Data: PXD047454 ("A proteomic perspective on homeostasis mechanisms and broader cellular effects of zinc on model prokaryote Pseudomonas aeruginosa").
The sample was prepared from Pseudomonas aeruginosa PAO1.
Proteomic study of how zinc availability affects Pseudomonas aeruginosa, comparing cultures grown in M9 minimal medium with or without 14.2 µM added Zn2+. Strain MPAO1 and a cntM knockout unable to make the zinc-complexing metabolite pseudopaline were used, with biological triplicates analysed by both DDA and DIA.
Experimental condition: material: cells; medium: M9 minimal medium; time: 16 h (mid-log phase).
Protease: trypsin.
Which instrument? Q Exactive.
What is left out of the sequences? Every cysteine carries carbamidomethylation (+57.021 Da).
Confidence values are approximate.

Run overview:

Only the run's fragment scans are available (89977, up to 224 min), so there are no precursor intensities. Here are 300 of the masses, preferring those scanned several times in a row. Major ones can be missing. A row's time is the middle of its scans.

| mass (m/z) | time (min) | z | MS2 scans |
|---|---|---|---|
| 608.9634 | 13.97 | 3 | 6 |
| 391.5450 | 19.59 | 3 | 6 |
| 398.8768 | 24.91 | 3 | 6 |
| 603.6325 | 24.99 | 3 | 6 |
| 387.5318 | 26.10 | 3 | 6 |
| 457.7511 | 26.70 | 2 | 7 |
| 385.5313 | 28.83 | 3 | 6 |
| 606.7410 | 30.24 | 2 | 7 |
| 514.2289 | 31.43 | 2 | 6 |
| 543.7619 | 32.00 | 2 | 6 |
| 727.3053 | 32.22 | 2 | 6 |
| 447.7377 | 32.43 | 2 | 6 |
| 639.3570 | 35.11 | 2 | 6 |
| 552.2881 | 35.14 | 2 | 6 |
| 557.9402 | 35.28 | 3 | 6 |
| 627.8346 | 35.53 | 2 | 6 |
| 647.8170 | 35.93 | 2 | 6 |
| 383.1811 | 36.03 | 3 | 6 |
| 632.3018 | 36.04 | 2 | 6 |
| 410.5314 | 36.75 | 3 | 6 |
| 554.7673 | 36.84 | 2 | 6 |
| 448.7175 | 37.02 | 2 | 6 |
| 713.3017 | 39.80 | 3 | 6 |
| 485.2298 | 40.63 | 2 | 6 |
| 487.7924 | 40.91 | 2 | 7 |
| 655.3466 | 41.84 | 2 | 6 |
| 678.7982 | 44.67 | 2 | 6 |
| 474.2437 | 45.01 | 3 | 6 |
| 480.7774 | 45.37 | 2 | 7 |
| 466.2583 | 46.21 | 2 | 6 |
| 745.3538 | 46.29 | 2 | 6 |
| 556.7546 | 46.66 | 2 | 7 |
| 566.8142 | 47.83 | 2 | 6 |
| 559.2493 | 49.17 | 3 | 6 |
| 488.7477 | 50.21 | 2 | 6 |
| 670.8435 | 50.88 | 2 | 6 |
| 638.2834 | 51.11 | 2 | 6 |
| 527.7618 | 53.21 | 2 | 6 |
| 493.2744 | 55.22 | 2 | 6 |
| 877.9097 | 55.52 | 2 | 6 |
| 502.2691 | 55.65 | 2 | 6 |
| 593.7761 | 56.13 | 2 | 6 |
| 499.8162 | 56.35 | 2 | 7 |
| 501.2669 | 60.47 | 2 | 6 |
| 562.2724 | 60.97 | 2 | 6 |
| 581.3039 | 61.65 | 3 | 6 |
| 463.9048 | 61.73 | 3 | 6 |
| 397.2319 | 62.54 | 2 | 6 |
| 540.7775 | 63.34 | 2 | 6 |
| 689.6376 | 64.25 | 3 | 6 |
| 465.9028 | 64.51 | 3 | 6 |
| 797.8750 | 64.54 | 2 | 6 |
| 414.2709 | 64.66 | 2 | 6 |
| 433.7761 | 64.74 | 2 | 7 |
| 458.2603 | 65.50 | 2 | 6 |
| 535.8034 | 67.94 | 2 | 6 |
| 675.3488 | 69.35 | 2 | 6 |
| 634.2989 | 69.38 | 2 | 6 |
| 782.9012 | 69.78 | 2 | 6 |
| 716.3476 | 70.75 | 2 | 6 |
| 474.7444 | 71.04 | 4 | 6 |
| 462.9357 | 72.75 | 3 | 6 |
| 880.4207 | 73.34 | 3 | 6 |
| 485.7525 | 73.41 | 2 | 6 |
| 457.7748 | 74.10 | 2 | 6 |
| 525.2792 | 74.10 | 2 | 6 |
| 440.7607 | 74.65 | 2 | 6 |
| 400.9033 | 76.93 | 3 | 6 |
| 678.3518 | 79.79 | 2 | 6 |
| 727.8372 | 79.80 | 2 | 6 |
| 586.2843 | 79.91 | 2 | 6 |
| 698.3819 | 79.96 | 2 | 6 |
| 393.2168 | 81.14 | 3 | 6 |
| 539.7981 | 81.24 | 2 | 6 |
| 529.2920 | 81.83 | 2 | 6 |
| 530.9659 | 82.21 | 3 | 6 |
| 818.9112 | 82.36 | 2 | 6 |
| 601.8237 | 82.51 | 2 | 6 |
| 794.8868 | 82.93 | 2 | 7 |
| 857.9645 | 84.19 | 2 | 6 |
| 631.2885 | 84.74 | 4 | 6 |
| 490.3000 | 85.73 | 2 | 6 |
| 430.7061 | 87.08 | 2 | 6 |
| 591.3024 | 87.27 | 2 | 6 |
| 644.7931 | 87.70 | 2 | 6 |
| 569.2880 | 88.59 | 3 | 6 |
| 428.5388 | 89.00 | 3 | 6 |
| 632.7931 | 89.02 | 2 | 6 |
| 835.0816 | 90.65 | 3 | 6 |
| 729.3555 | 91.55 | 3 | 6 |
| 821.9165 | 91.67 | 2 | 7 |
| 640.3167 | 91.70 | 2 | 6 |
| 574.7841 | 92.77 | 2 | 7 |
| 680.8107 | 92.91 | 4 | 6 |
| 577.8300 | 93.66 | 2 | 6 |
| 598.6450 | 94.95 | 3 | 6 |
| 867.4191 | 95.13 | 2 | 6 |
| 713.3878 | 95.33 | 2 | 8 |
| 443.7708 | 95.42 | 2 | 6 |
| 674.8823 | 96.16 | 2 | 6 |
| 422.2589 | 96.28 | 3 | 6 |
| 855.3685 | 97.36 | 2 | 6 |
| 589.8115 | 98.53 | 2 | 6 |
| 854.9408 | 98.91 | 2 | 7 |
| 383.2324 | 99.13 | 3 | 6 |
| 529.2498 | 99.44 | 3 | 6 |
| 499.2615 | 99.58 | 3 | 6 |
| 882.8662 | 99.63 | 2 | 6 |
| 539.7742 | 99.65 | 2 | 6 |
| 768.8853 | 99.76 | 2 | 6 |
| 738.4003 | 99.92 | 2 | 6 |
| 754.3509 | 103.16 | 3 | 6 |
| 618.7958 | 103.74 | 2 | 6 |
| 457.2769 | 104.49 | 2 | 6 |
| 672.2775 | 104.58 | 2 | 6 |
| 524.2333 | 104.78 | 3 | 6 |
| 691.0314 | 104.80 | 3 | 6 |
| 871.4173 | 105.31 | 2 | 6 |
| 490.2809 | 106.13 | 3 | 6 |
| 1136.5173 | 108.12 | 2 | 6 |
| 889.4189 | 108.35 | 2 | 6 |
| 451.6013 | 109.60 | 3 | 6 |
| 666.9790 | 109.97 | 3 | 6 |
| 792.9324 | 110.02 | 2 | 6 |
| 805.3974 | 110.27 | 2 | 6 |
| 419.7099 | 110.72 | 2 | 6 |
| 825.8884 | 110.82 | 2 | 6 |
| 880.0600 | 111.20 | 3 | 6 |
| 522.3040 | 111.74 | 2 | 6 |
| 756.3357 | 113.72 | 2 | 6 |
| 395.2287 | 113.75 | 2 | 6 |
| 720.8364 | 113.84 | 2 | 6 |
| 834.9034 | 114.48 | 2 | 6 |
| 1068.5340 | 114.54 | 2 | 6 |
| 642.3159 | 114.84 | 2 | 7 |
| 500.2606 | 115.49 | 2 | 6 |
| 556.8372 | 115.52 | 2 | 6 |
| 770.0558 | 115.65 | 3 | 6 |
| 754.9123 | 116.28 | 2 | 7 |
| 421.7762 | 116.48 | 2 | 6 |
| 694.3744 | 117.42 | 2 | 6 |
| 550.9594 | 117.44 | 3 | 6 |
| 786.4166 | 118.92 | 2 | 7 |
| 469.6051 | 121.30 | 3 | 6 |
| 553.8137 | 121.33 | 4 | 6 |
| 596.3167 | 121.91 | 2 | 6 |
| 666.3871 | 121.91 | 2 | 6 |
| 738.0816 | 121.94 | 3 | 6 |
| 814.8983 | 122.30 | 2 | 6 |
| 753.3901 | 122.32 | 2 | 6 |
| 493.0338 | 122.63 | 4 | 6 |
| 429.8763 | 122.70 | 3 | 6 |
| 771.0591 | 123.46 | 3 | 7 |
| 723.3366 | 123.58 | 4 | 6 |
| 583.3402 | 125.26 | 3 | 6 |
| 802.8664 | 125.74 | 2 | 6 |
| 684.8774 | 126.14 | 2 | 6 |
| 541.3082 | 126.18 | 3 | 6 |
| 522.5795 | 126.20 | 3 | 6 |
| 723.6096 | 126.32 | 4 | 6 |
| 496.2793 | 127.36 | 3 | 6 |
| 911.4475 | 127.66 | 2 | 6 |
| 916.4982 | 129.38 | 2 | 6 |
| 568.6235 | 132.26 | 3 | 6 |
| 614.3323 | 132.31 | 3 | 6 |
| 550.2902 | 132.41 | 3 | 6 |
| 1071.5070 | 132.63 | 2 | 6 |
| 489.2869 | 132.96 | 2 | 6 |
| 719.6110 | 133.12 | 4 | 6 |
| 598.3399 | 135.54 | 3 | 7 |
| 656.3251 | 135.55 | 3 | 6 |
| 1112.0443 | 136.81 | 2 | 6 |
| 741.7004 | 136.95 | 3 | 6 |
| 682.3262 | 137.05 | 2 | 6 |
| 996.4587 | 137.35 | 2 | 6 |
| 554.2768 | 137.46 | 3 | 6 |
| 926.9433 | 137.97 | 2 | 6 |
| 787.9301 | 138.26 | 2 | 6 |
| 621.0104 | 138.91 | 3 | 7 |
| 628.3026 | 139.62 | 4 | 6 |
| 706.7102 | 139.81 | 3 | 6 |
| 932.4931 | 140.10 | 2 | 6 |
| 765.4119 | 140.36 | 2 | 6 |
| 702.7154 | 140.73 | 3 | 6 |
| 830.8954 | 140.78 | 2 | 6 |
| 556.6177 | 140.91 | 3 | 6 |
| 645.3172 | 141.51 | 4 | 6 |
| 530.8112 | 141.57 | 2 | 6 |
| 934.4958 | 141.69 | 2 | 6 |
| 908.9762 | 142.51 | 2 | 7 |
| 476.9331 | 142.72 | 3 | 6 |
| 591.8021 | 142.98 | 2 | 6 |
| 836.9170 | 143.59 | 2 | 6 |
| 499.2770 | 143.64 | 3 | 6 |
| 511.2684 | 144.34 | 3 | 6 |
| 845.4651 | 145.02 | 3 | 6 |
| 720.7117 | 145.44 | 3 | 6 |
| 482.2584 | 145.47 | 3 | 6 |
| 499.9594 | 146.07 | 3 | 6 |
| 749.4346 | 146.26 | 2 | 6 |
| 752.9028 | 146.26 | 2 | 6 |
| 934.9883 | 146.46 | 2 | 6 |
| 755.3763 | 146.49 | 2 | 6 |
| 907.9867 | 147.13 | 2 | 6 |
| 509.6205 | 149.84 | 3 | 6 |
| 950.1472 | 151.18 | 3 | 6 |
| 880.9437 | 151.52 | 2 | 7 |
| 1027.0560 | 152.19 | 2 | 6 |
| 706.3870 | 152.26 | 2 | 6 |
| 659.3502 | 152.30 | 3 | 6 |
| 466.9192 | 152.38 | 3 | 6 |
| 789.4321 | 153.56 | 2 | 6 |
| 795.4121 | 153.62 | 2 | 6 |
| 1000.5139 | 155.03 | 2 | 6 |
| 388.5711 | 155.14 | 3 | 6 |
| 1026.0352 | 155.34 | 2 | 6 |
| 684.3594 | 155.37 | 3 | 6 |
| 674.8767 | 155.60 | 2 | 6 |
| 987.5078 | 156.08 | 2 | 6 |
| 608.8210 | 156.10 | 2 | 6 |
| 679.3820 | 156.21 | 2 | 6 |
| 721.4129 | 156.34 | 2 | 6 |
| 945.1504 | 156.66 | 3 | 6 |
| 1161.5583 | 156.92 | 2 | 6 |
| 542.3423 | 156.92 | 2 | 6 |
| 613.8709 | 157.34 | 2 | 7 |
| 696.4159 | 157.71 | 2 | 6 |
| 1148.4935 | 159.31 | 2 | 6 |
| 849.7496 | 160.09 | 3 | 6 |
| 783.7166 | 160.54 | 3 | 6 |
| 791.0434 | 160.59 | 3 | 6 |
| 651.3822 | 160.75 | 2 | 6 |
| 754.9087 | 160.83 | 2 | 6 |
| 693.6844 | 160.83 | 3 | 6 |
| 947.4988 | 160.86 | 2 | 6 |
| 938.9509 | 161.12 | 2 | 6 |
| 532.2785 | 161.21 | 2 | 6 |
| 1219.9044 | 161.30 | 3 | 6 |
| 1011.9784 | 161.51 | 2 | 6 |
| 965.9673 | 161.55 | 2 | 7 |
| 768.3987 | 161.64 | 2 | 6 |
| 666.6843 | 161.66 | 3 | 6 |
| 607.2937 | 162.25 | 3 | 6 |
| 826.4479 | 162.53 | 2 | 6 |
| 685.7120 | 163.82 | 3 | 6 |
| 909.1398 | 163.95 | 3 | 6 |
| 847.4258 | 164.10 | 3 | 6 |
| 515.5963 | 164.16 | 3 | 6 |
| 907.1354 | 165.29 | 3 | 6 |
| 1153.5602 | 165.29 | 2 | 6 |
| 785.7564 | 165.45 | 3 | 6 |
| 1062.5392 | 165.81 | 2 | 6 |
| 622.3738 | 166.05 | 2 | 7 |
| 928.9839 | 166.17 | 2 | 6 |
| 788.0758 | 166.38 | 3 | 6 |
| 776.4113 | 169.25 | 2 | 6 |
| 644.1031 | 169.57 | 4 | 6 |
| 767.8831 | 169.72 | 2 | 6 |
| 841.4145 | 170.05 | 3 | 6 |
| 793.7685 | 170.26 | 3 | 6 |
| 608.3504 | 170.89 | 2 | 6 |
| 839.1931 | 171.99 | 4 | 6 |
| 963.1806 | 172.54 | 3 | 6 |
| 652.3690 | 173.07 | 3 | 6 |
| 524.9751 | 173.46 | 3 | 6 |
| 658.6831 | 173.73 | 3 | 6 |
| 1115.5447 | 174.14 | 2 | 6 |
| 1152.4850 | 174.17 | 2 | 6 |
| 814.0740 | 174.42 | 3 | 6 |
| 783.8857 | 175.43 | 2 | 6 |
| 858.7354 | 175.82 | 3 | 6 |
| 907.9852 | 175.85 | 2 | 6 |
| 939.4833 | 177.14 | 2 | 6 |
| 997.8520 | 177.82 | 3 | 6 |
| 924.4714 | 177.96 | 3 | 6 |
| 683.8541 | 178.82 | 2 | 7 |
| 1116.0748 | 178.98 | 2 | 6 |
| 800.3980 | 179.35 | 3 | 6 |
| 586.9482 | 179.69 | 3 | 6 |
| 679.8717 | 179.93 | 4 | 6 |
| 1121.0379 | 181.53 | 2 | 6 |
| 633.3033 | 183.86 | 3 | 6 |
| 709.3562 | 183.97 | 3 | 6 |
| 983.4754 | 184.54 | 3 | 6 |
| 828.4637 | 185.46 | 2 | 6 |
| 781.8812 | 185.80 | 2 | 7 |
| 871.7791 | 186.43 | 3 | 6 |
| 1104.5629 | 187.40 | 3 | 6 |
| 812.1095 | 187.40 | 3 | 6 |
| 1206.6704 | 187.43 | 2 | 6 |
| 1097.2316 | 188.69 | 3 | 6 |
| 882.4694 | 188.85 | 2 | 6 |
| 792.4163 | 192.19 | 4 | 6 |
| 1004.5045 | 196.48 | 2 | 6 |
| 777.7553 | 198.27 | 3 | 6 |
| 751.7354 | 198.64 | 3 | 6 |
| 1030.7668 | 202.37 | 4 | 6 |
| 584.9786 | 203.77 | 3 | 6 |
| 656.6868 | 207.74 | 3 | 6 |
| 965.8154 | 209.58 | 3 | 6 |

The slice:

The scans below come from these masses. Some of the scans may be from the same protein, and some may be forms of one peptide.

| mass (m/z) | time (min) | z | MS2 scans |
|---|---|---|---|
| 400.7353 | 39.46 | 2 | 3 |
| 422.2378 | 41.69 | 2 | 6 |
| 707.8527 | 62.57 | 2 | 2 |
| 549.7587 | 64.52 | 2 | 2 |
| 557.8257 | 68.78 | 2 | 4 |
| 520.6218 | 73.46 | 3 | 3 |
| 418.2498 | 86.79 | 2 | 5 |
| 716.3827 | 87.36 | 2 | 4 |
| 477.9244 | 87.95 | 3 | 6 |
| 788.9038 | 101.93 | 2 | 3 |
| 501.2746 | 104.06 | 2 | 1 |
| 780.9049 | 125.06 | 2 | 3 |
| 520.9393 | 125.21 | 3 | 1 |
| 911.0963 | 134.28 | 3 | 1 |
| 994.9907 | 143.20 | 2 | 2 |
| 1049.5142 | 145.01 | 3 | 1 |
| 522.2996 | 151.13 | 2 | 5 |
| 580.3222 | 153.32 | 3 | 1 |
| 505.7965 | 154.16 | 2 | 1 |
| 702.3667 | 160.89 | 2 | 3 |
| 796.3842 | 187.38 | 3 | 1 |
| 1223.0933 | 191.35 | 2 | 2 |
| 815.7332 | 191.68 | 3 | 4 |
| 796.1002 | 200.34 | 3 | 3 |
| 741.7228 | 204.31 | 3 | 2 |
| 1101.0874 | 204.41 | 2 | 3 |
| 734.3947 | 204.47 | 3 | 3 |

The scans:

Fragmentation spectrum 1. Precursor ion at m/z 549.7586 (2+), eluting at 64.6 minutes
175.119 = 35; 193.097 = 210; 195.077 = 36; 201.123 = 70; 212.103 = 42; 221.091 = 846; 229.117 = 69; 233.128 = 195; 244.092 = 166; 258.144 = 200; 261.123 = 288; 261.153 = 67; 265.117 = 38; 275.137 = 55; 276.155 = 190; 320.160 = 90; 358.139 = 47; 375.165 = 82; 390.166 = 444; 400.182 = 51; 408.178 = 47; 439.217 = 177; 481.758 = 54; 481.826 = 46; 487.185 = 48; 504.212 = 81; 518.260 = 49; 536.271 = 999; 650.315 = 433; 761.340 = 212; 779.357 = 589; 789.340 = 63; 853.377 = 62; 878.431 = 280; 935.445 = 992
Assigned peaks:
- a2, 193.097
- int VE-CO, 201.123
- int NP, 212.103
- b2, 221.091
- int VE, 229.117
- int PY-CO, 233.128
- int EN, 244.092
- y2-H2O, 258.144
- int PY, 261.123
- y2, 276.155
- b3, 320.160
- int NPY, 375.165
- int PYE, 390.166
- int GVEN, 400.182
- y3, 439.217
- int ENPY, 504.212
- y4-H2O, 518.260
- y4, 536.271
- y5, 650.315
- y6-H2O, 761.340
- y6, 779.357
- y7, 878.431
- y8, 935.445
Match: YGVENPYEK
Confidence: confident, 99%
Lower-ranked matches: none
Protein: Adenylosuccinate lyase (purB, Q9I0K9)

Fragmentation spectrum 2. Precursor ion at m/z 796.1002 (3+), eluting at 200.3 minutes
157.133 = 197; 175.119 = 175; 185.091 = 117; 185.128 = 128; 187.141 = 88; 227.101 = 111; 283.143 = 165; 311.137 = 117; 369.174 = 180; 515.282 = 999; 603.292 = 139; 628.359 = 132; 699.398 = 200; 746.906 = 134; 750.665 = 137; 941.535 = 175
Assigned peaks:
- int AL-CO, 157.133
- int AL, 185.128
- int PAEA, 369.174
- y5, 515.282
- y6, 628.359
- y7, 699.398
- y9, 941.535
Match: GKGISAEALQTFIEELAIPAEAK
Confidence: possible, 60%
Lower-ranked matches: none of these - possible, 40%
Protein: Adenylosuccinate lyase (purB, Q9I0K9), if the peptide is right

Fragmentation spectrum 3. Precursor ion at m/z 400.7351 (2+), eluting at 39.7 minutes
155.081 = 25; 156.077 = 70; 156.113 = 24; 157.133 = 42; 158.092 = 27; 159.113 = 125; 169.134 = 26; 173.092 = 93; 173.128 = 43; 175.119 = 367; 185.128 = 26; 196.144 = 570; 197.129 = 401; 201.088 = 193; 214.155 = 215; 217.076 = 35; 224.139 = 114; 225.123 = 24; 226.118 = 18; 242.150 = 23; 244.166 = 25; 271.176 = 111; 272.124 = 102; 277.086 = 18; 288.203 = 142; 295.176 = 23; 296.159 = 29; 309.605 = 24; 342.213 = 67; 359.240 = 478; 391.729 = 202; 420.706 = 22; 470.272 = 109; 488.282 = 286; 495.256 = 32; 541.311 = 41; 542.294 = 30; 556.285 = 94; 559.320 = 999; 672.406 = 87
Assigned peaks:
- int IA-CO, 157.133
- y1-NH3, 158.092
- int AE-CO, 173.092
- y1, 175.119
- int IA, 185.128
- int AE, 201.088
- a2, 214.155
- b2-H2O, 224.139
- b2-NH3, 225.123
- b2, 242.150
- y2-NH3, 271.176
- int AEA, 272.124
- y2, 288.203
- b3-H2O, 295.176
- b3-NH3, 296.159
- y3-NH3, 342.213
- y3, 359.240
- p-H2O^2+, 391.729
- y4-H2O, 470.272
- y4, 488.282
- b5-H2O, 495.256
- y5-H2O, 541.311
- y5-NH3, 542.294
- y5, 559.320
- y6, 672.406
Match: QIAEAIR
Confidence: confident, 98%
Lower-ranked matches: none
Protein: Adenylosuccinate lyase (purB, Q9I0K9)

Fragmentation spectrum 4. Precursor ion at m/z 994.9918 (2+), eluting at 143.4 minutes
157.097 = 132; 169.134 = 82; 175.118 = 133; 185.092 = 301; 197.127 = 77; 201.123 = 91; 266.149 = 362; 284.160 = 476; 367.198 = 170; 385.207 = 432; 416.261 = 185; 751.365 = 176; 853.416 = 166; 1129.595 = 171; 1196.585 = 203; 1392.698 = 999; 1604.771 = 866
Assigned peaks:
- a2, 157.097
- int PV-CO, 169.134
- y1, 175.118
- b2, 185.092
- int PV, 197.127
- int VT, 201.123
- b3-H2O, 266.149
- b3, 284.160
- b4-H2O, 367.198
- b4, 385.207
- y4, 416.261
- y7, 751.365
- y16^2+, 853.416
- y11, 1196.585
- y13, 1392.698
- y15, 1604.771
Match: SPVTPDPVACLTYGDGLAR
Confidence: probable, 90%
Lower-ranked matches: none
Protein: Sigma factor AlgU regulatory protein MucB (mucB, P38108)

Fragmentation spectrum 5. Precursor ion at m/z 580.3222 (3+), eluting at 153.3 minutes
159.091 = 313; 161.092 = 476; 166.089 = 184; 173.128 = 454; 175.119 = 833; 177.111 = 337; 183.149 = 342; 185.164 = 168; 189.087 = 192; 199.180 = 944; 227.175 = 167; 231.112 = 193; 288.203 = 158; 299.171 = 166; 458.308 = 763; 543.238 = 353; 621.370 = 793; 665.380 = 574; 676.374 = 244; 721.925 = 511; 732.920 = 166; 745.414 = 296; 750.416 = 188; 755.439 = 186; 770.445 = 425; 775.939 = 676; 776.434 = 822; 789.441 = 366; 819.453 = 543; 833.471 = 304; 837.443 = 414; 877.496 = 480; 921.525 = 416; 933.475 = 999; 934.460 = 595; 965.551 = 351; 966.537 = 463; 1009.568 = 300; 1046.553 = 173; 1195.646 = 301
Assigned peaks:
- a2, 161.092
- y1, 175.119
- b2, 189.087
- y2, 288.203
- y4, 458.308
- y5, 621.370
- y6, 750.416
- b7, 755.439
- y13^2+, 775.939
- y13^2+ M+1, 776.434
- y14^2+, 819.453
- y7, 837.443
Match: TSSLRPIFSEYGLIR
Confidence: confident, 99%
Lower-ranked matches: none
Protein: Adenylosuccinate lyase (purB, Q9I0K9)

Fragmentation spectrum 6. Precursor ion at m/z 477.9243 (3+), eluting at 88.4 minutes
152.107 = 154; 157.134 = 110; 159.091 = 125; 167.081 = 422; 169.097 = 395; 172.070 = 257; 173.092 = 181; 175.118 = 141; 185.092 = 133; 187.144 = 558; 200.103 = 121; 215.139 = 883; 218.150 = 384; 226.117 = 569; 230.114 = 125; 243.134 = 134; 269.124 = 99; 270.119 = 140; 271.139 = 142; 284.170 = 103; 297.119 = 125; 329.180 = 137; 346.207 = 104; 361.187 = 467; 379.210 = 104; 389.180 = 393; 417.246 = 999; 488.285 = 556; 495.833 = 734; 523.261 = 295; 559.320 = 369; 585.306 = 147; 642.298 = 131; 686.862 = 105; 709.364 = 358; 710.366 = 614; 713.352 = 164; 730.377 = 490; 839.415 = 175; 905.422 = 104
Assigned peaks:
- int PA, 169.097
- int GN, 172.070
- a2, 187.144
- int AQ, 200.103
- b2, 215.139
- y2, 218.150
- int PAG, 226.117
- int VGN, 271.139
- y3-NH3, 329.180
- y3, 346.207
- int PAGY, 389.180
- y4, 417.246
- y5, 488.285
- y6, 559.320
- b6-H2O, 585.306
- y8-NH3, 713.352
- y8, 730.377
Match: LTPAGYVGNAAAQAK
Confidence: confident, 99%
Lower-ranked matches: none
Protein: Adenylosuccinate lyase (purB, Q9I0K9)

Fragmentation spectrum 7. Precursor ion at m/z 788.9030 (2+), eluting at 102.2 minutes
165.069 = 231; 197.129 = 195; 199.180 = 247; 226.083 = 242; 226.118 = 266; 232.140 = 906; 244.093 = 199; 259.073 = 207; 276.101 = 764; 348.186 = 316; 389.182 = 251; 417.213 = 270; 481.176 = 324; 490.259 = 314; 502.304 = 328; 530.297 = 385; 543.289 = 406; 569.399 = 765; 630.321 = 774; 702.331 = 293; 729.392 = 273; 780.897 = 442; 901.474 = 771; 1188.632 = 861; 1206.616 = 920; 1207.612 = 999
Assigned peaks:
- int PV, 197.129
- y2, 232.140
- b2-NH3, 259.073
- b2, 276.101
- b3, 389.182
- y5, 543.289
- y6, 630.321
- y7, 729.392
- y9, 901.474
- y12, 1188.632
Match: M(ox)QLSSLTAVSPVDGR
Confidence: confident, 99%
Lower-ranked matches: none
Protein: Adenylosuccinate lyase (purB, Q9I0K9)

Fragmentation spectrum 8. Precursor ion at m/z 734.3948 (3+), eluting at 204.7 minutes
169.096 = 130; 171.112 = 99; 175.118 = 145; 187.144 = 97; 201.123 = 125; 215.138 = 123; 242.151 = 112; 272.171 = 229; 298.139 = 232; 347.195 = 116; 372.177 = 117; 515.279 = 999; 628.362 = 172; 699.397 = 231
Assigned peaks:
- int PA, 169.096
- b2, 171.112
- y2-NH3, 201.123
- int PAE, 298.139
- y5, 515.279
- y6, 628.362
- y7, 699.397
Match: GISAEALQTFIEELAIPAEAK
Confidence: probable, 90%
Lower-ranked matches: none
Protein: Adenylosuccinate lyase (purB, Q9I0K9)

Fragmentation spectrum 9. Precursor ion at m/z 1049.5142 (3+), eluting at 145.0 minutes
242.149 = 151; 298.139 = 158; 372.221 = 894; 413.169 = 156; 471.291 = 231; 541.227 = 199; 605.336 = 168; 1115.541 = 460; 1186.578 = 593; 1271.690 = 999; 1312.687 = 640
Assigned peaks:
- int QL, 242.149
- int PAE, 298.139
- y4, 372.221
- int PAED, 413.169
- y5, 471.291
- int PAEDQ, 541.227
- y11, 1115.541
- y12, 1186.578
Match: FQFTQLNTGAAPAEDQLQAGAECQVVGPAK
Confidence: possible, 60%
Lower-ranked matches: none of these - possible, 40%
Protein: Sigma factor AlgU regulatory protein MucB (mucB, P38108), if the peptide is right

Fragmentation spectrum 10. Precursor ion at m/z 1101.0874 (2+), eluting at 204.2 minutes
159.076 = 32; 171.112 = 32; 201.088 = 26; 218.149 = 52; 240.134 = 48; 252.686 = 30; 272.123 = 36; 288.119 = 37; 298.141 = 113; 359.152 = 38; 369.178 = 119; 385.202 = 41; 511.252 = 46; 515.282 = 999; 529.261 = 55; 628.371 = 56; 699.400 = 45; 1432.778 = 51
Same neutral mass as scan 8, in a different charge state. Recurring here: scan 8's b2, y5, y6 and y7.
Assigned peaks:
- int SA, 159.076
- b2, 171.112
- int AE, 201.088
- y2, 218.149
- b3-H2O, 240.134
- int AEA, 272.123
- int SAE, 288.119
- int PAE, 298.141
- int SAEA, 359.152
- int PAEA, 369.178
- b6-H2O, 511.252
- y5, 515.282
- b6, 529.261
- y6, 628.371
- y7, 699.400
Match: GISAEALQTFIEELAIPAEAK
Confidence: probable, 90%
Lower-ranked matches: none
Protein: Adenylosuccinate lyase (purB, Q9I0K9)

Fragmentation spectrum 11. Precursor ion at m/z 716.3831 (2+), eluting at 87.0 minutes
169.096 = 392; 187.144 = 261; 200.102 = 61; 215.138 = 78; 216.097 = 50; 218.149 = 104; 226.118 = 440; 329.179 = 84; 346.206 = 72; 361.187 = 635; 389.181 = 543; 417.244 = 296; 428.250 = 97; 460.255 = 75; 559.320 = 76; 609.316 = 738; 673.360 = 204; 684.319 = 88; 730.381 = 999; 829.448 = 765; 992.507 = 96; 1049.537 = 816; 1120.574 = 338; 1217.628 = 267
The same neutral mass as scan 6, at another charge. Shared peaks include scan 6's b2, y2, y3, y4, y6 and y8.
Assigned peaks:
- int PA, 169.096
- a2, 187.144
- int AQ, 200.102
- b2, 215.138
- y2, 218.149
- int PAG, 226.118
- y3-NH3, 329.179
- y3, 346.206
- int PAGY, 389.181
- y4, 417.244
- y6, 559.320
- y13^2+, 609.316
- y7, 673.360
- y8, 730.381
- y9, 829.448
- y10, 992.507
- y11, 1049.537
- y12, 1120.574
- y13, 1217.628
Match: LTPAGYVGNAAAQAK
Confidence: confident, 99%
Lower-ranked matches: none
Protein: Adenylosuccinate lyase (purB, Q9I0K9)

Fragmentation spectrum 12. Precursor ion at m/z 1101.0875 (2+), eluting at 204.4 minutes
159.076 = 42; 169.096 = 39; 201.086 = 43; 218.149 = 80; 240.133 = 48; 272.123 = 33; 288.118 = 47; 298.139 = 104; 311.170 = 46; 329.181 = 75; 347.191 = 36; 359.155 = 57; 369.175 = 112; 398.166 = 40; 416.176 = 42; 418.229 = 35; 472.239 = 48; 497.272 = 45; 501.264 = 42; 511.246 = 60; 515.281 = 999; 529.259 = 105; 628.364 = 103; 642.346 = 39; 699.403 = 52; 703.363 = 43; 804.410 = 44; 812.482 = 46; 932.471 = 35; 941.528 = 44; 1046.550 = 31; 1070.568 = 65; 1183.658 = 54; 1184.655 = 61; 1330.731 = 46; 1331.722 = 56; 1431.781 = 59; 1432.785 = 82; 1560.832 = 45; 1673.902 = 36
The same precursor as scan 10 and at about the same time. Recurring here: that scan's b6, y2, y5, y6 and y7.
Assigned peaks:
- int SA, 159.076
- int PA, 169.096
- int AE, 201.086
- y2, 218.149
- b3-H2O, 240.133
- int AEA, 272.123
- int SAE, 288.118
- int PAE, 298.139
- b4-H2O, 311.170
- b4, 329.181
- y3, 347.191
- int SAEA, 359.155
- int PAEA, 369.175
- y4, 418.229
- y5-H2O, 497.272
- a6, 501.264
- b6-H2O, 511.246
- y5, 515.281
- b6, 529.259
- y6, 628.364
- b7, 642.346
- y7, 699.403
- y8, 812.482
- y9, 941.528
- y10, 1070.568
- y11, 1183.658
- y11 M+1, 1184.655
- y12, 1330.731
- y13, 1431.781
- y13 M+1, 1432.785
Match: GISAEALQTFIEELAIPAEAK
Confidence: confident, 99%
Lower-ranked matches: none
Protein: Adenylosuccinate lyase (purB, Q9I0K9)

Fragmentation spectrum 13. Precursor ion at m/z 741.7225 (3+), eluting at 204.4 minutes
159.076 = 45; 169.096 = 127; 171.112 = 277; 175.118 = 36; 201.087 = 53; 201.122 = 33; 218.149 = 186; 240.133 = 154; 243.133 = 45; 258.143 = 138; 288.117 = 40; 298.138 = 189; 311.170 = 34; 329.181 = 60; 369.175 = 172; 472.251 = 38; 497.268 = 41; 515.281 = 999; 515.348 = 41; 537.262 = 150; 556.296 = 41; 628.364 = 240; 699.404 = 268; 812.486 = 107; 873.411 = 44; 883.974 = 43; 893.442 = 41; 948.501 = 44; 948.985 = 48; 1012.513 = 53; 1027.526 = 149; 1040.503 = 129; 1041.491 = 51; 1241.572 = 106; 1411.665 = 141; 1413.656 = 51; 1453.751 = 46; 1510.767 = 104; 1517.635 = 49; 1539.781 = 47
Relative to scan 8, this peptide measures about 21.98 Da heavier. Shared peaks include scan 8's b2, y5, y6 and y7.
Assigned peaks:
- int SA, 159.076
- int PA, 169.096
- b2, 171.112
- int AE, 201.087
- y2-NH3, 201.122
- y2, 218.149
- b3-H2O, 240.133
- int IE, 243.133
- b3, 258.143
- int PAE, 298.138
- b4-H2O, 311.170
- b4, 329.181
- int PAEA, 369.175
- y5-H2O, 497.268
- y5, 515.281
- y6, 628.364
- y7, 699.404
- y8, 812.486
- b10, 1040.503
- b13, 1411.665
Match: GISAEALQTFIEELAIPAEAK with a sodium ion in place of a proton (+21.982 Da) (unlocalised)
Confidence: probable, 90%
Lower-ranked matches: none
Protein: Adenylosuccinate lyase (purB, Q9I0K9)

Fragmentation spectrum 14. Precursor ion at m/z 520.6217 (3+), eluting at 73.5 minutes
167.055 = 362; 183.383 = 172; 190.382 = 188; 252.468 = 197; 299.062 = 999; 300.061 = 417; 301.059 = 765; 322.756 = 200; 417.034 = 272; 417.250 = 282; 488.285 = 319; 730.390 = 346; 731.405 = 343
Relative to scan 6, this peptide measures about 128.09 Da heavier. Shared peaks include that scan's y4, y5 and y8.
Assigned peaks:
- y4, 417.250
- y5, 488.285
- y8, 730.390
- b7, 731.405
Match: KLTPAGYVGNAAAQAK
Confidence: probable, 90%
Lower-ranked matches: none
Protein: Adenylosuccinate lyase (purB, Q9I0K9)

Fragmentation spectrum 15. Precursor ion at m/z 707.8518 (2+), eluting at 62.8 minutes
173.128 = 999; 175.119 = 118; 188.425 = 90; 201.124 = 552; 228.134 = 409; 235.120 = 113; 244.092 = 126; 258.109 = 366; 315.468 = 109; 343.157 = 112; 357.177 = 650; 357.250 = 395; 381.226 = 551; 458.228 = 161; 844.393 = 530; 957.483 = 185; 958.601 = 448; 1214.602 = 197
Assigned peaks:
- a2, 173.128
- b2, 201.124
- int VAG, 228.134
- int PH, 235.120
- int AGE, 258.109
- int VAGE, 357.177
- y3, 381.226
- b5, 458.228
- y8, 844.393
- y9, 957.483
- y12, 1214.602
Match: TVAGEIGSSTMPHK
Confidence: probable, 90%
Lower-ranked matches: none
Protein: Adenylosuccinate lyase (purB, Q9I0K9)

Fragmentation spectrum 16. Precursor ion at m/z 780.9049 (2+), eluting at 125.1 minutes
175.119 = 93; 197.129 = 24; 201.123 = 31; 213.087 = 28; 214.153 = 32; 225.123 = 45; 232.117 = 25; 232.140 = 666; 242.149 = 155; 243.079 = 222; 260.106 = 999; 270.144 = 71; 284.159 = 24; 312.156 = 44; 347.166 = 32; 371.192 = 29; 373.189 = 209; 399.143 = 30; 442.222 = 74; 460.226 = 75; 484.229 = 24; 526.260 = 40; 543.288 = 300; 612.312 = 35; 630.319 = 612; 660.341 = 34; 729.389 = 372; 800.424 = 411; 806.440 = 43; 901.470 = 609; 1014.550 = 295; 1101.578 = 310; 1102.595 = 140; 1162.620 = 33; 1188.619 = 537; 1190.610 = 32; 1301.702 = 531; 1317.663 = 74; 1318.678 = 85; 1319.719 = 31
Against scan 7, this peptide measures about 16.00 Da lighter. The peaks in common include that scan's y2, y5, y6, y7, y9 and y12. Moved by the same mass: scan 7's b2 to 260.106, b3 to 373.189.
Assigned peaks:
- y1, 175.119
- int PV, 197.129
- int LS, 201.123
- int QL-CO, 214.153
- y2, 232.140
- int QL, 242.149
- b2-NH3, 243.079
- b2, 260.106
- int VSP, 284.159
- int PVD, 312.156
- y3, 347.166
- b3, 373.189
- b4, 460.226
- y5-NH3, 526.260
- y5, 543.288
- y6-H2O, 612.312
- y6, 630.319
- b6, 660.341
- y7, 729.389
- y8, 800.424
- y9, 901.470
- y10, 1014.550
- y11, 1101.578
- y12, 1188.619
- y13, 1301.702
Match: MQLSSLTAVSPVDGR
Confidence: confident, 99%
Lower-ranked matches: none
Protein: Adenylosuccinate lyase (purB, Q9I0K9)

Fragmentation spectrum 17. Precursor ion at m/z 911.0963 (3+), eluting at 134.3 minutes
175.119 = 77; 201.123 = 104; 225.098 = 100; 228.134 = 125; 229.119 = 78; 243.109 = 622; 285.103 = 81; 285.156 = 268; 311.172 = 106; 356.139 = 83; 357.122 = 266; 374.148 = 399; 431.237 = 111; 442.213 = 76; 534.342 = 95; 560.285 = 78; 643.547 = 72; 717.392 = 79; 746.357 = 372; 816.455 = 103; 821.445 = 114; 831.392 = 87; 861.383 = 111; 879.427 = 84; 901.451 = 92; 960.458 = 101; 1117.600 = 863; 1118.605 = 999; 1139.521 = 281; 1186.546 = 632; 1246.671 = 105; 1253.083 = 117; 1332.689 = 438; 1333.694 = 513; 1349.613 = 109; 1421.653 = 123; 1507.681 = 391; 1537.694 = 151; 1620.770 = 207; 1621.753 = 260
Assigned peaks:
- y1, 175.119
- b2, 228.134
- b3, 285.156
- y4, 431.237
- y5, 560.285
- y6, 746.357
- y7, 861.383
- y15^2+, 879.427
- y8, 960.458
- y10, 1186.546
- y11, 1349.613
- y13, 1507.681
- y14, 1620.770
Match: INGAVGNYNAHLSAYPEVDWEANAR
Confidence: confident, 99%
Lower-ranked matches: none
Protein: Adenylosuccinate lyase (purB, Q9I0K9)
Likely also present: QNMISQPAQASEVIFR [z=2] - b2 243.109, b3 374.148, y4 534.342, y10 1117.600, y12 1332.689

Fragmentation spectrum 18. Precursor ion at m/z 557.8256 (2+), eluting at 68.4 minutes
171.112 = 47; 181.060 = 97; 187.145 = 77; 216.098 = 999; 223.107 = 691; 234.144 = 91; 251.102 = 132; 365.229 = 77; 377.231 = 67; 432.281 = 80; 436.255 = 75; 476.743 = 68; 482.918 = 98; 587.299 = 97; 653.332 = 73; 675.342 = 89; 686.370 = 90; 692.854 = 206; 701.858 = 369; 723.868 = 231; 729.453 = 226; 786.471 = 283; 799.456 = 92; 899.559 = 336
Assigned peaks:
- int LG, 171.112
- b2, 216.098
- y2, 234.144
- y7^2+, 365.229
- y4, 432.281
- y7, 729.453
- y8, 786.471
- y9, 899.559
Match: SQLGPTVVVSK
Confidence: confident, 99%
Lower-ranked matches: none
Protein: Sigma factor AlgU regulatory protein MucB (mucB, P38108)

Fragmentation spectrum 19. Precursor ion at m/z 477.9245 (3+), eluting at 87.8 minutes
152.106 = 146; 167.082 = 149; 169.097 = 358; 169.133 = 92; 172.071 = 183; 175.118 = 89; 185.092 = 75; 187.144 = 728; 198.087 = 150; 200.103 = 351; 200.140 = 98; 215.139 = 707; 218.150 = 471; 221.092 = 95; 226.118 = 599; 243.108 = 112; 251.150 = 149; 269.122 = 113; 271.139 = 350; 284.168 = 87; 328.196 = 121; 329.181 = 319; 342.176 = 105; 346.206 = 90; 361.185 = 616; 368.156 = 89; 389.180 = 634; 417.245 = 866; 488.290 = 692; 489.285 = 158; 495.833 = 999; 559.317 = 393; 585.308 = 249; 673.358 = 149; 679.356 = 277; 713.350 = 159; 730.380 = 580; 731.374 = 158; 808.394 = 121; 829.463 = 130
Same neutral mass as scan 11, at another charge. Recurring here: that scan's b2, y2, y3, y4, y6, y7, y8 and y9.
Assigned peaks:
- int PA, 169.097
- int GN, 172.071
- a2, 187.144
- int AQ, 200.103
- y2-H2O, 200.140
- b2, 215.139
- y2, 218.150
- int GY, 221.092
- int PAG, 226.118
- int GNA, 243.108
- int VGN, 271.139
- y3-H2O, 328.196
- y3-NH3, 329.181
- int VGNA, 342.176
- y3, 346.206
- int PAGY, 389.180
- y4, 417.245
- y5, 488.290
- y6, 559.317
- b6-H2O, 585.308
- y7, 673.358
- y8-NH3, 713.350
- y8, 730.380
- y9, 829.463
Match: LTPAGYVGNAAAQAK
Confidence: confident, 99%
Lower-ranked matches: none
Protein: Adenylosuccinate lyase (purB, Q9I0K9)

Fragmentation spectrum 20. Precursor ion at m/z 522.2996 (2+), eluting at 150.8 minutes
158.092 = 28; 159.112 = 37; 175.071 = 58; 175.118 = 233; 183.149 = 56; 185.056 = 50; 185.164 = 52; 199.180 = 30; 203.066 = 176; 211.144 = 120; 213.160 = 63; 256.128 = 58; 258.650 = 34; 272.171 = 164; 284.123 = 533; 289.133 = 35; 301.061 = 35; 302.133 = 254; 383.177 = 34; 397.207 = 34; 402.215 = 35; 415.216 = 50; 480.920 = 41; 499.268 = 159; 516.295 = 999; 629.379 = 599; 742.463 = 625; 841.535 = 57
Assigned peaks:
- y1-NH3, 158.092
- a2, 175.071
- y1, 175.118
- int LP-CO, 183.149
- b2-H2O, 185.056
- int VL-CO, 185.164
- b2, 203.066
- int LP, 211.144
- int VL, 213.160
- y4^2+, 258.650
- b3-H2O, 284.123
- y2-NH3, 289.133
- b3, 302.133
- b4-H2O, 397.207
- y3-NH3, 402.215
- b4, 415.216
- y4-NH3, 499.268
- y4, 516.295
- y5, 629.379
- y6, 742.463
- y7, 841.535
Match: DSVLLPLMR
Confidence: confident, 99%
Lower-ranked matches: none
Protein: Adenylosuccinate lyase (purB, Q9I0K9)

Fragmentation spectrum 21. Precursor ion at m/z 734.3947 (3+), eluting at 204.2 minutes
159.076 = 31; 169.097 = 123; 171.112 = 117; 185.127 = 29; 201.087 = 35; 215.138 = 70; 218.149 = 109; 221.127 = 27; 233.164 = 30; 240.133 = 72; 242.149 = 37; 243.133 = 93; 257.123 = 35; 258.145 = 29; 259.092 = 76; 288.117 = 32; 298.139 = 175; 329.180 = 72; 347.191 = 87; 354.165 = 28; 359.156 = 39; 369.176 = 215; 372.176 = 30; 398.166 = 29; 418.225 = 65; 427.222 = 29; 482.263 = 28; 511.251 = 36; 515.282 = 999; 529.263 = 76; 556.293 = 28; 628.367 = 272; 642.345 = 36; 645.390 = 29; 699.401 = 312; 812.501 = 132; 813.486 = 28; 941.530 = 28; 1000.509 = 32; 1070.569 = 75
The same precursor as scan 8. Recurring here: that scan's b2, y5, y6 and y7.
Assigned peaks:
- int SA, 159.076
- int PA, 169.097
- b2, 171.112
- int AL, 185.127
- int AE, 201.087
- int IE-CO, 215.138
- y2, 218.149
- b3-H2O, 240.133
- int LQ, 242.149
- int IE, 243.133
- b3, 258.145
- int EE, 259.092
- int SAE, 288.117
- int PAE, 298.139
- b4, 329.180
- y3, 347.191
- int IEE-H2O, 354.165
- int SAEA, 359.156
- int PAEA, 369.176
- int IEE, 372.176
- y4, 418.225
- b6-H2O, 511.251
- y5, 515.282
- b6, 529.263
- y6, 628.367
- b7, 642.345
- y7, 699.401
- y9, 941.530
- b10-H2O, 1000.509
- y10, 1070.569
Match: GISAEALQTFIEELAIPAEAK
Confidence: confident, 99%
Lower-ranked matches: none
Protein: Adenylosuccinate lyase (purB, Q9I0K9)

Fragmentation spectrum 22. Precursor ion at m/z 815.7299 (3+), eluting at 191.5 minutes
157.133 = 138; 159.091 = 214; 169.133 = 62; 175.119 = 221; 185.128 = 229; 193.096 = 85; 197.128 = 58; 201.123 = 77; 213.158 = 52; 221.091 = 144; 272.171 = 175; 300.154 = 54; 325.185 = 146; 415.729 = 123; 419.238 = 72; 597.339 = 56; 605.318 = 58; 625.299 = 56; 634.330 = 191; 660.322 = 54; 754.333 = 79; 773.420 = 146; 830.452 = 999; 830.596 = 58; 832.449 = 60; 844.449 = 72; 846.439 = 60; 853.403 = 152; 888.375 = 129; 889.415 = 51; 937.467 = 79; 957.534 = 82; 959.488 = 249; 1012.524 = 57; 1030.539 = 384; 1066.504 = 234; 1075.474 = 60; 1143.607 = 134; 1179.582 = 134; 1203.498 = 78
Assigned peaks:
- a2, 157.133
- imm(W), 159.091
- int PV-CO, 169.133
- y1, 175.119
- b2, 185.128
- int PV, 197.128
- int TV, 201.123
- int VL, 213.158
- int LDA, 300.154
- int PVQ, 325.185
- y7^2+, 415.729
- y5, 634.330
- y7, 830.452
- b8, 888.375
- y8, 959.488
- y9-H2O, 1012.524
- y9, 1030.539
- y18^2+, 1066.504
- y10, 1143.607
- b10, 1203.498
Match: IAEDLDACWEVLAEPVQTVMR
Confidence: confident, 99%
Lower-ranked matches: none
Protein: Adenylosuccinate lyase (purB, Q9I0K9)
Likely also present: ALHTSDEVLNDAIEANFWFPR [z=3] - y2 272.171, y3 419.238, y4 605.318, b7 754.333, b8 853.403, y7 937.467, y9 1179.582

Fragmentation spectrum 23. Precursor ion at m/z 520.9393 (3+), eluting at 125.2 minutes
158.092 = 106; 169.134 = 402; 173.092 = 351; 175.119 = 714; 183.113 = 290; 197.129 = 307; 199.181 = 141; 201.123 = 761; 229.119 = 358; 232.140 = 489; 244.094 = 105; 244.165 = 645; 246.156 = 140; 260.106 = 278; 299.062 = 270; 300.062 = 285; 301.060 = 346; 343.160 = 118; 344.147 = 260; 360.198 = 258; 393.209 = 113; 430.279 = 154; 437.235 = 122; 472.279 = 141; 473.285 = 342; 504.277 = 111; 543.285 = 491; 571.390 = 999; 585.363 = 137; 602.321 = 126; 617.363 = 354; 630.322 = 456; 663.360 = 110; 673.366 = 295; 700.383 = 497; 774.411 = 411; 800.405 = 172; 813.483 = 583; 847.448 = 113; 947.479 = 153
The same neutral mass as scan 16, in a different charge state and at about the same time. Shared peaks include that scan's b2, y1, y2, y5 and y6.
Assigned peaks:
- y1-NH3, 158.092
- y1, 175.119
- y2, 232.140
- b2, 260.106
- y5, 543.285
- y6, 630.322
Match: MQLSSLTAVSPVDGR
Confidence: probable, 90%
Lower-ranked matches: none
Protein: Adenylosuccinate lyase (purB, Q9I0K9)

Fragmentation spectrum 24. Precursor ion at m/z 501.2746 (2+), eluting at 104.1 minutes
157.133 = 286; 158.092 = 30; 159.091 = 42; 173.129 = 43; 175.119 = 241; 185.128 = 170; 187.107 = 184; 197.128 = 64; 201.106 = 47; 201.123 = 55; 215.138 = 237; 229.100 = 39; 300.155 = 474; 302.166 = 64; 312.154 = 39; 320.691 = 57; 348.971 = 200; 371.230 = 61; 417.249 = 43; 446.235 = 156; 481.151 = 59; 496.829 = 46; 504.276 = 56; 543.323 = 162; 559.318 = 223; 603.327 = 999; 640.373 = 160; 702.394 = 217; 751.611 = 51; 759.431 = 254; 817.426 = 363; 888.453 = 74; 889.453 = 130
Assigned peaks:
- a2, 157.133
- y1-NH3, 158.092
- int LS-CO, 173.129
- y1, 175.119
- b2, 185.128
- int VP, 197.128
- int PM-CO, 201.106
- int LS, 201.123
- int PM, 229.100
- b3, 300.155
- y5^2+, 302.166
- int DVP, 312.154
- y5, 603.327
- y6, 702.394
- y7, 817.426
- y8, 888.453
Match: LADVPMLSR
Confidence: confident, 99%
Lower-ranked matches: none
Protein: Adenylosuccinate lyase (purB, Q9I0K9)

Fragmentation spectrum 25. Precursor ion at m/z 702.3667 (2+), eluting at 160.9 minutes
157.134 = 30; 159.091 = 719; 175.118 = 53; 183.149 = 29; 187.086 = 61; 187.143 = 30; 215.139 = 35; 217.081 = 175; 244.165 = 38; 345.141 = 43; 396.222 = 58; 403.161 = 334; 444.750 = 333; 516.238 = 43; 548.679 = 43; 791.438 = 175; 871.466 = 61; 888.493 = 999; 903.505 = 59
Assigned peaks:
- imm(W), 159.091
- y1, 175.118
- int TL-CO, 187.143
- int TL, 215.139
- b2, 217.081
- y7^2+, 396.222
- b3, 403.161
- y8^2+, 444.750
- b4, 516.238
- y7, 791.438
- y8-NH3, 871.466
- y8, 888.493
Match: SEWLPPGFTLTR
Confidence: probable, 90%
Lower-ranked matches: none
Protein: Sigma factor AlgU regulatory protein MucB (mucB, P38108)

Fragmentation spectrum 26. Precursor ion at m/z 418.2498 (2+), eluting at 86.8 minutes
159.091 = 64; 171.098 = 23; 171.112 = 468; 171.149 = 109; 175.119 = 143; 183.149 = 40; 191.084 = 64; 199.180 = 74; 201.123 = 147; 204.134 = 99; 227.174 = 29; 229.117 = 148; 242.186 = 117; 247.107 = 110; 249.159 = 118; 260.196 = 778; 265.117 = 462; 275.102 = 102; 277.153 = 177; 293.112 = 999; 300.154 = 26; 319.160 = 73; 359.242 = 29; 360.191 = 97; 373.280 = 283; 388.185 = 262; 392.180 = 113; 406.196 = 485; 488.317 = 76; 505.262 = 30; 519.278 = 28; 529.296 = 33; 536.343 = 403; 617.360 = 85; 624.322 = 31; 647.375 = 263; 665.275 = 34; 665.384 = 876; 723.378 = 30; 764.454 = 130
Assigned peaks:
- b2, 171.112
- int LL-CO, 199.180
- int VE-CO, 201.123
- int LL, 227.174
- int VE, 229.117
- y2-H2O, 242.186
- int YL-CO, 249.159
- y2, 260.196
- int EY-CO, 265.117
- int EY-H2O, 275.102
- int YL, 277.153
- int EY, 293.112
- b3, 300.154
- y3, 373.280
- int EYL-H2O, 388.185
- int VEY, 392.180
- int EYL, 406.196
- int VEYL, 505.262
- int EYLL, 519.278
- y4, 536.343
- y5-H2O, 647.375
- y5, 665.384
- y6, 764.454
Match: AVEYLLK
Confidence: confident, 99%
Lower-ranked matches: none
Protein: Adenylosuccinate lyase (purB, Q9I0K9)

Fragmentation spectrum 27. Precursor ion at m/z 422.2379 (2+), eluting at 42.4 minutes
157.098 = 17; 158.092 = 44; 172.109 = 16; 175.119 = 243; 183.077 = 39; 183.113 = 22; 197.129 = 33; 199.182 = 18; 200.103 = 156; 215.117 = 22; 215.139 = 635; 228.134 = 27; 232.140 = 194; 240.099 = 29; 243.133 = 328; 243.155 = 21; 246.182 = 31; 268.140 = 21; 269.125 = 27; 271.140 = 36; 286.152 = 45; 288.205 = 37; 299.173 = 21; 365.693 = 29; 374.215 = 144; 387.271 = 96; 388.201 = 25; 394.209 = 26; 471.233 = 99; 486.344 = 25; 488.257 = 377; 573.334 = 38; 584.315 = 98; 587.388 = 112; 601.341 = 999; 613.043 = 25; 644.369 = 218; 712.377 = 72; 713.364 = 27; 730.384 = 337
Assigned peaks:
- y1-NH3, 158.092
- int AQ-CO, 172.109
- y1, 175.119
- int AQ, 200.103
- a2, 215.139
- int LN, 228.134
- b2, 243.133
- y2-NH3, 286.152
- int LNA, 299.173
- y6^2+, 365.693
- y3, 374.215
- y4-NH3, 471.233
- y4, 488.257
- y5-NH3, 584.315
- y5, 601.341
- y6-H2O, 712.377
- y6-NH3, 713.364
- y6, 730.384
Match: LELNAQR
Confidence: confident, 99%
Lower-ranked matches: none
Protein: Adenylosuccinate lyase (purB, Q9I0K9)

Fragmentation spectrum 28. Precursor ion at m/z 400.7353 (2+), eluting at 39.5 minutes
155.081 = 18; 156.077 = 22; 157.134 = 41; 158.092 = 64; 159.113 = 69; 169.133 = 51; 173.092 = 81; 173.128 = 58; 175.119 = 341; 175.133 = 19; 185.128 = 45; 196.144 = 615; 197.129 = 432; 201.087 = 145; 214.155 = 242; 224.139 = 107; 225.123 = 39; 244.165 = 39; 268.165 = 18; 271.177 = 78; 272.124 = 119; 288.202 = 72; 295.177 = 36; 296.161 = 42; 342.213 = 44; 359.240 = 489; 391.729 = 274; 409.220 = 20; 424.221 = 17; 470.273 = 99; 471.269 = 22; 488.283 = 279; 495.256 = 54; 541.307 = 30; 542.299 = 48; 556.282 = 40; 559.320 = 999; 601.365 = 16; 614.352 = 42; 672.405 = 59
The same precursor as scan 3 and at about the same time. Recurring here: that scan's y1, y2, y3, y4, y5 and y6.
Assigned peaks:
- int IA-CO, 157.134
- y1-NH3, 158.092
- int AE-CO, 173.092
- y1, 175.119
- int IA, 185.128
- int AE, 201.087
- a2, 214.155
- b2-H2O, 224.139
- b2-NH3, 225.123
- y2-NH3, 271.177
- int AEA, 272.124
- y2, 288.202
- b3-H2O, 295.177
- b3-NH3, 296.161
- y3-NH3, 342.213
- y3, 359.240
- p-H2O^2+, 391.729
- b4-H2O, 424.221
- y4-H2O, 470.273
- y4, 488.283
- b5-H2O, 495.256
- y5-H2O, 541.307
- y5-NH3, 542.299
- y5, 559.320
- y6, 672.405
Match: QIAEAIR
Confidence: confident, 98%
Lower-ranked matches: none
Protein: Adenylosuccinate lyase (purB, Q9I0K9)

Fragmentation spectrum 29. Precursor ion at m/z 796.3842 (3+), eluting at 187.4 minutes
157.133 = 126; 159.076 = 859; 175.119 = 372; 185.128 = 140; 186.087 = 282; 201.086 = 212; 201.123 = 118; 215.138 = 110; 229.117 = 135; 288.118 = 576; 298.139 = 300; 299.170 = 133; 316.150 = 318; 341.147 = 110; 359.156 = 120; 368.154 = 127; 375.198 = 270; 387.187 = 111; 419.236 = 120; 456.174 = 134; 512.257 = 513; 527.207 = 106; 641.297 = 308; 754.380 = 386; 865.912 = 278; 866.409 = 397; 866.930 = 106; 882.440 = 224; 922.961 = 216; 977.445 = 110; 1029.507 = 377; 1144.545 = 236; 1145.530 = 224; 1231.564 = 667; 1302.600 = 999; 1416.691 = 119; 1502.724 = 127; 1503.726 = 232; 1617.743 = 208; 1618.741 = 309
Assigned peaks:
- int AL-CO, 157.133
- b2, 159.076
- y1, 175.119
- int AL, 185.128
- int AN, 186.087
- int AE, 201.086
- int SL, 201.123
- int LD, 229.117
- b3, 288.118
- int LDS-H2O, 298.139
- int NAL, 299.170
- int LDS, 316.150
- b4-H2O, 341.147
- b4, 359.156
- y3, 375.198
- int DSLA, 387.187
- b5-NH3, 456.174
- y4, 512.257
- b6-NH3, 527.207
- y5, 641.297
- y6, 754.380
- y15^2+, 865.912
- y15^2+ M+1, 866.409
- y7, 882.440
- y8, 1029.507
- y9, 1144.545
- y10, 1231.564
- y11, 1302.600
- y13, 1502.724
- y13 M+1, 1503.726
- y14, 1617.743
- y14 M+1, 1618.741
Match: SAEANALLDSLASDFQLEHAER
Confidence: confident, 99%
Lower-ranked matches: none
Protein: Adenylosuccinate lyase (purB, Q9I0K9)

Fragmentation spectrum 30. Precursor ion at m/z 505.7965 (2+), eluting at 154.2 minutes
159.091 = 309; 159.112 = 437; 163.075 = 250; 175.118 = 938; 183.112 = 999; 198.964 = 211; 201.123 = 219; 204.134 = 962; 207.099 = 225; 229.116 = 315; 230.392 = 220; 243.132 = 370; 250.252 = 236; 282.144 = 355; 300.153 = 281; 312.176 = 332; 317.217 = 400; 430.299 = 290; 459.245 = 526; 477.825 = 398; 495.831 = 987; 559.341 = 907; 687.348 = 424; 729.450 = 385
Assigned peaks:
- a2, 183.112
- y2, 204.134
- b3, 282.144
- int GIE, 300.153
- y3, 317.217
- y4, 430.299
- y5, 559.341
- y7, 729.450
Match: (pyro)-QVAGIELLGK
Confidence: confident, 99%
Lower-ranked matches: none
Protein: Adenylosuccinate lyase (purB, Q9I0K9)

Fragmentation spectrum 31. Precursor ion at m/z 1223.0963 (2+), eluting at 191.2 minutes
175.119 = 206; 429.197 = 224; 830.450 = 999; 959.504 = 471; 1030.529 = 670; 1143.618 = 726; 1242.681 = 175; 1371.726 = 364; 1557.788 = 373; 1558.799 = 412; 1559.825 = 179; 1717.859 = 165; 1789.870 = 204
Same neutral mass as scan 22, at another charge and at about the same time. The peaks in common include that scan's y1, y7, y8, y9 and y10.
Assigned peaks:
- y1, 175.119
- b4, 429.197
- y7, 830.450
- y8, 959.504
- y9, 1030.529
- y10, 1143.618
- y11, 1242.681
- y12, 1371.726
- y13, 1557.788
- y13 M+1, 1558.799
- y14, 1717.859
Match: IAEDLDACWEVLAEPVQTVMR
Confidence: confident, 99%
Lower-ranked matches: none
Protein: Adenylosuccinate lyase (purB, Q9I0K9)

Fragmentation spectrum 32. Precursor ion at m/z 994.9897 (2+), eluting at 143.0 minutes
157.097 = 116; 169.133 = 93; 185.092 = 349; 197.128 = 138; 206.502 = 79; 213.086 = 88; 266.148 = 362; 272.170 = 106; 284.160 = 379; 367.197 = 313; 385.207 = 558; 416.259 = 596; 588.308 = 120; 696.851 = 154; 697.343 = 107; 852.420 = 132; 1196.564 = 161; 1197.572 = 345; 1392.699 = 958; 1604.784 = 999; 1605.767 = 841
The same precursor as scan 4 and at about the same time. Shared peaks include scan 4's b2, b3, b4, y4, y11, y13 and y15.
Assigned peaks:
- a2, 157.097
- int PV-CO, 169.133
- b2, 185.092
- int PV, 197.128
- int PD, 213.086
- b3-H2O, 266.148
- b3, 284.160
- b4-H2O, 367.197
- b4, 385.207
- y4, 416.259
- y6, 588.308
- y13^2+, 696.851
- y8, 852.420
- y11, 1196.564
- y13, 1392.699
- y15, 1604.784
Match: SPVTPDPVACLTYGDGLAR
Confidence: probable, 90%
Lower-ranked matches: none
Protein: Sigma factor AlgU regulatory protein MucB (mucB, P38108)

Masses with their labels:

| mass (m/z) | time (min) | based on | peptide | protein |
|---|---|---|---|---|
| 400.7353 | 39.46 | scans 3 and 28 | QIAEAIR | purB |
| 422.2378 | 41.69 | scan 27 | LELNAQR | purB |
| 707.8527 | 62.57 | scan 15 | TVAGEIGSSTMPHK | purB |
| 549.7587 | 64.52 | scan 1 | YGVENPYEK | purB |
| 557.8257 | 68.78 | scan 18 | SQLGPTVVVSK | mucB |
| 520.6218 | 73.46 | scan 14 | KLTPAGYVGNAAAQAK | purB |
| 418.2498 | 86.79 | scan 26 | AVEYLLK | purB |
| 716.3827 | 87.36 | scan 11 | LTPAGYVGNAAAQAK | purB |
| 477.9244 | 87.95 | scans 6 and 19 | LTPAGYVGNAAAQAK | purB |
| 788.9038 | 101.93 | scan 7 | M(ox)QLSSLTAVSPVDGR | purB |
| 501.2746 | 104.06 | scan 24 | LADVPMLSR | purB |
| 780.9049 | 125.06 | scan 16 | MQLSSLTAVSPVDGR | purB |
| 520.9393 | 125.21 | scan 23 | MQLSSLTAVSPVDGR | purB |
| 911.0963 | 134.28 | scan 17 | INGAVGNYNAHLSAYPEVDWEANAR | purB |
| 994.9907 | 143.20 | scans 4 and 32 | SPVTPDPVACLTYGDGLAR | mucB |
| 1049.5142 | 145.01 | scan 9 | FQFTQLNTGAAPAEDQLQAGAECQVVGPAK (uncertain) | mucB, if the peptide is right |
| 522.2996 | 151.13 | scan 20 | DSVLLPLMR | purB |
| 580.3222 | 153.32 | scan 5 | TSSLRPIFSEYGLIR | purB |
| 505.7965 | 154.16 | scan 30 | (pyro)-QVAGIELLGK | purB |
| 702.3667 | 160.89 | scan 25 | SEWLPPGFTLTR | mucB |
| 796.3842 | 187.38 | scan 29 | SAEANALLDSLASDFQLEHAER | purB |
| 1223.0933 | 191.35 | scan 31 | IAEDLDACWEVLAEPVQTVMR | purB |
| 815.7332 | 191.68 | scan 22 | IAEDLDACWEVLAEPVQTVMR | purB |
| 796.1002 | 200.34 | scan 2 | GKGISAEALQTFIEELAIPAEAK (uncertain) | purB, if the peptide is right |
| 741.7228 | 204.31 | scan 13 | GISAEALQTFIEELAIPAEAK, carrying a sodium ion in place of a proton (+21.982 Da) at an undetermined site | purB |
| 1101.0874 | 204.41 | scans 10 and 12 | GISAEALQTFIEELAIPAEAK | purB |
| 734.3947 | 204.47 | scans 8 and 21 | GISAEALQTFIEELAIPAEAK | purB |

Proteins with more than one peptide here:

- Scans 1, 3, 5, 6, 7, 8, 10, 11, 12, 13, 14, 15, 16, 17, 19, 20, 21, 22, 23, 24, 26, 27, 28, 29, 30 and 31: 16 peptides of Adenylosuccinate lyase (purB, Q9I0K9). These scans cover residues 1-15, 20-34, 60-81, 95-101, 140-155, 161-169, 197-231, 289-302, 368-395, 397-405, 414-434 and 439-454 of its 456 residues. Scan 2 may belong here too.
- Scans 4, 18, 25 and 32: 3 peptides of Sigma factor AlgU regulatory protein MucB (mucB, P38108). These scans cover residues 216-227, 233-251 and 269-279 of its 316 residues. Scan 9 may belong here too.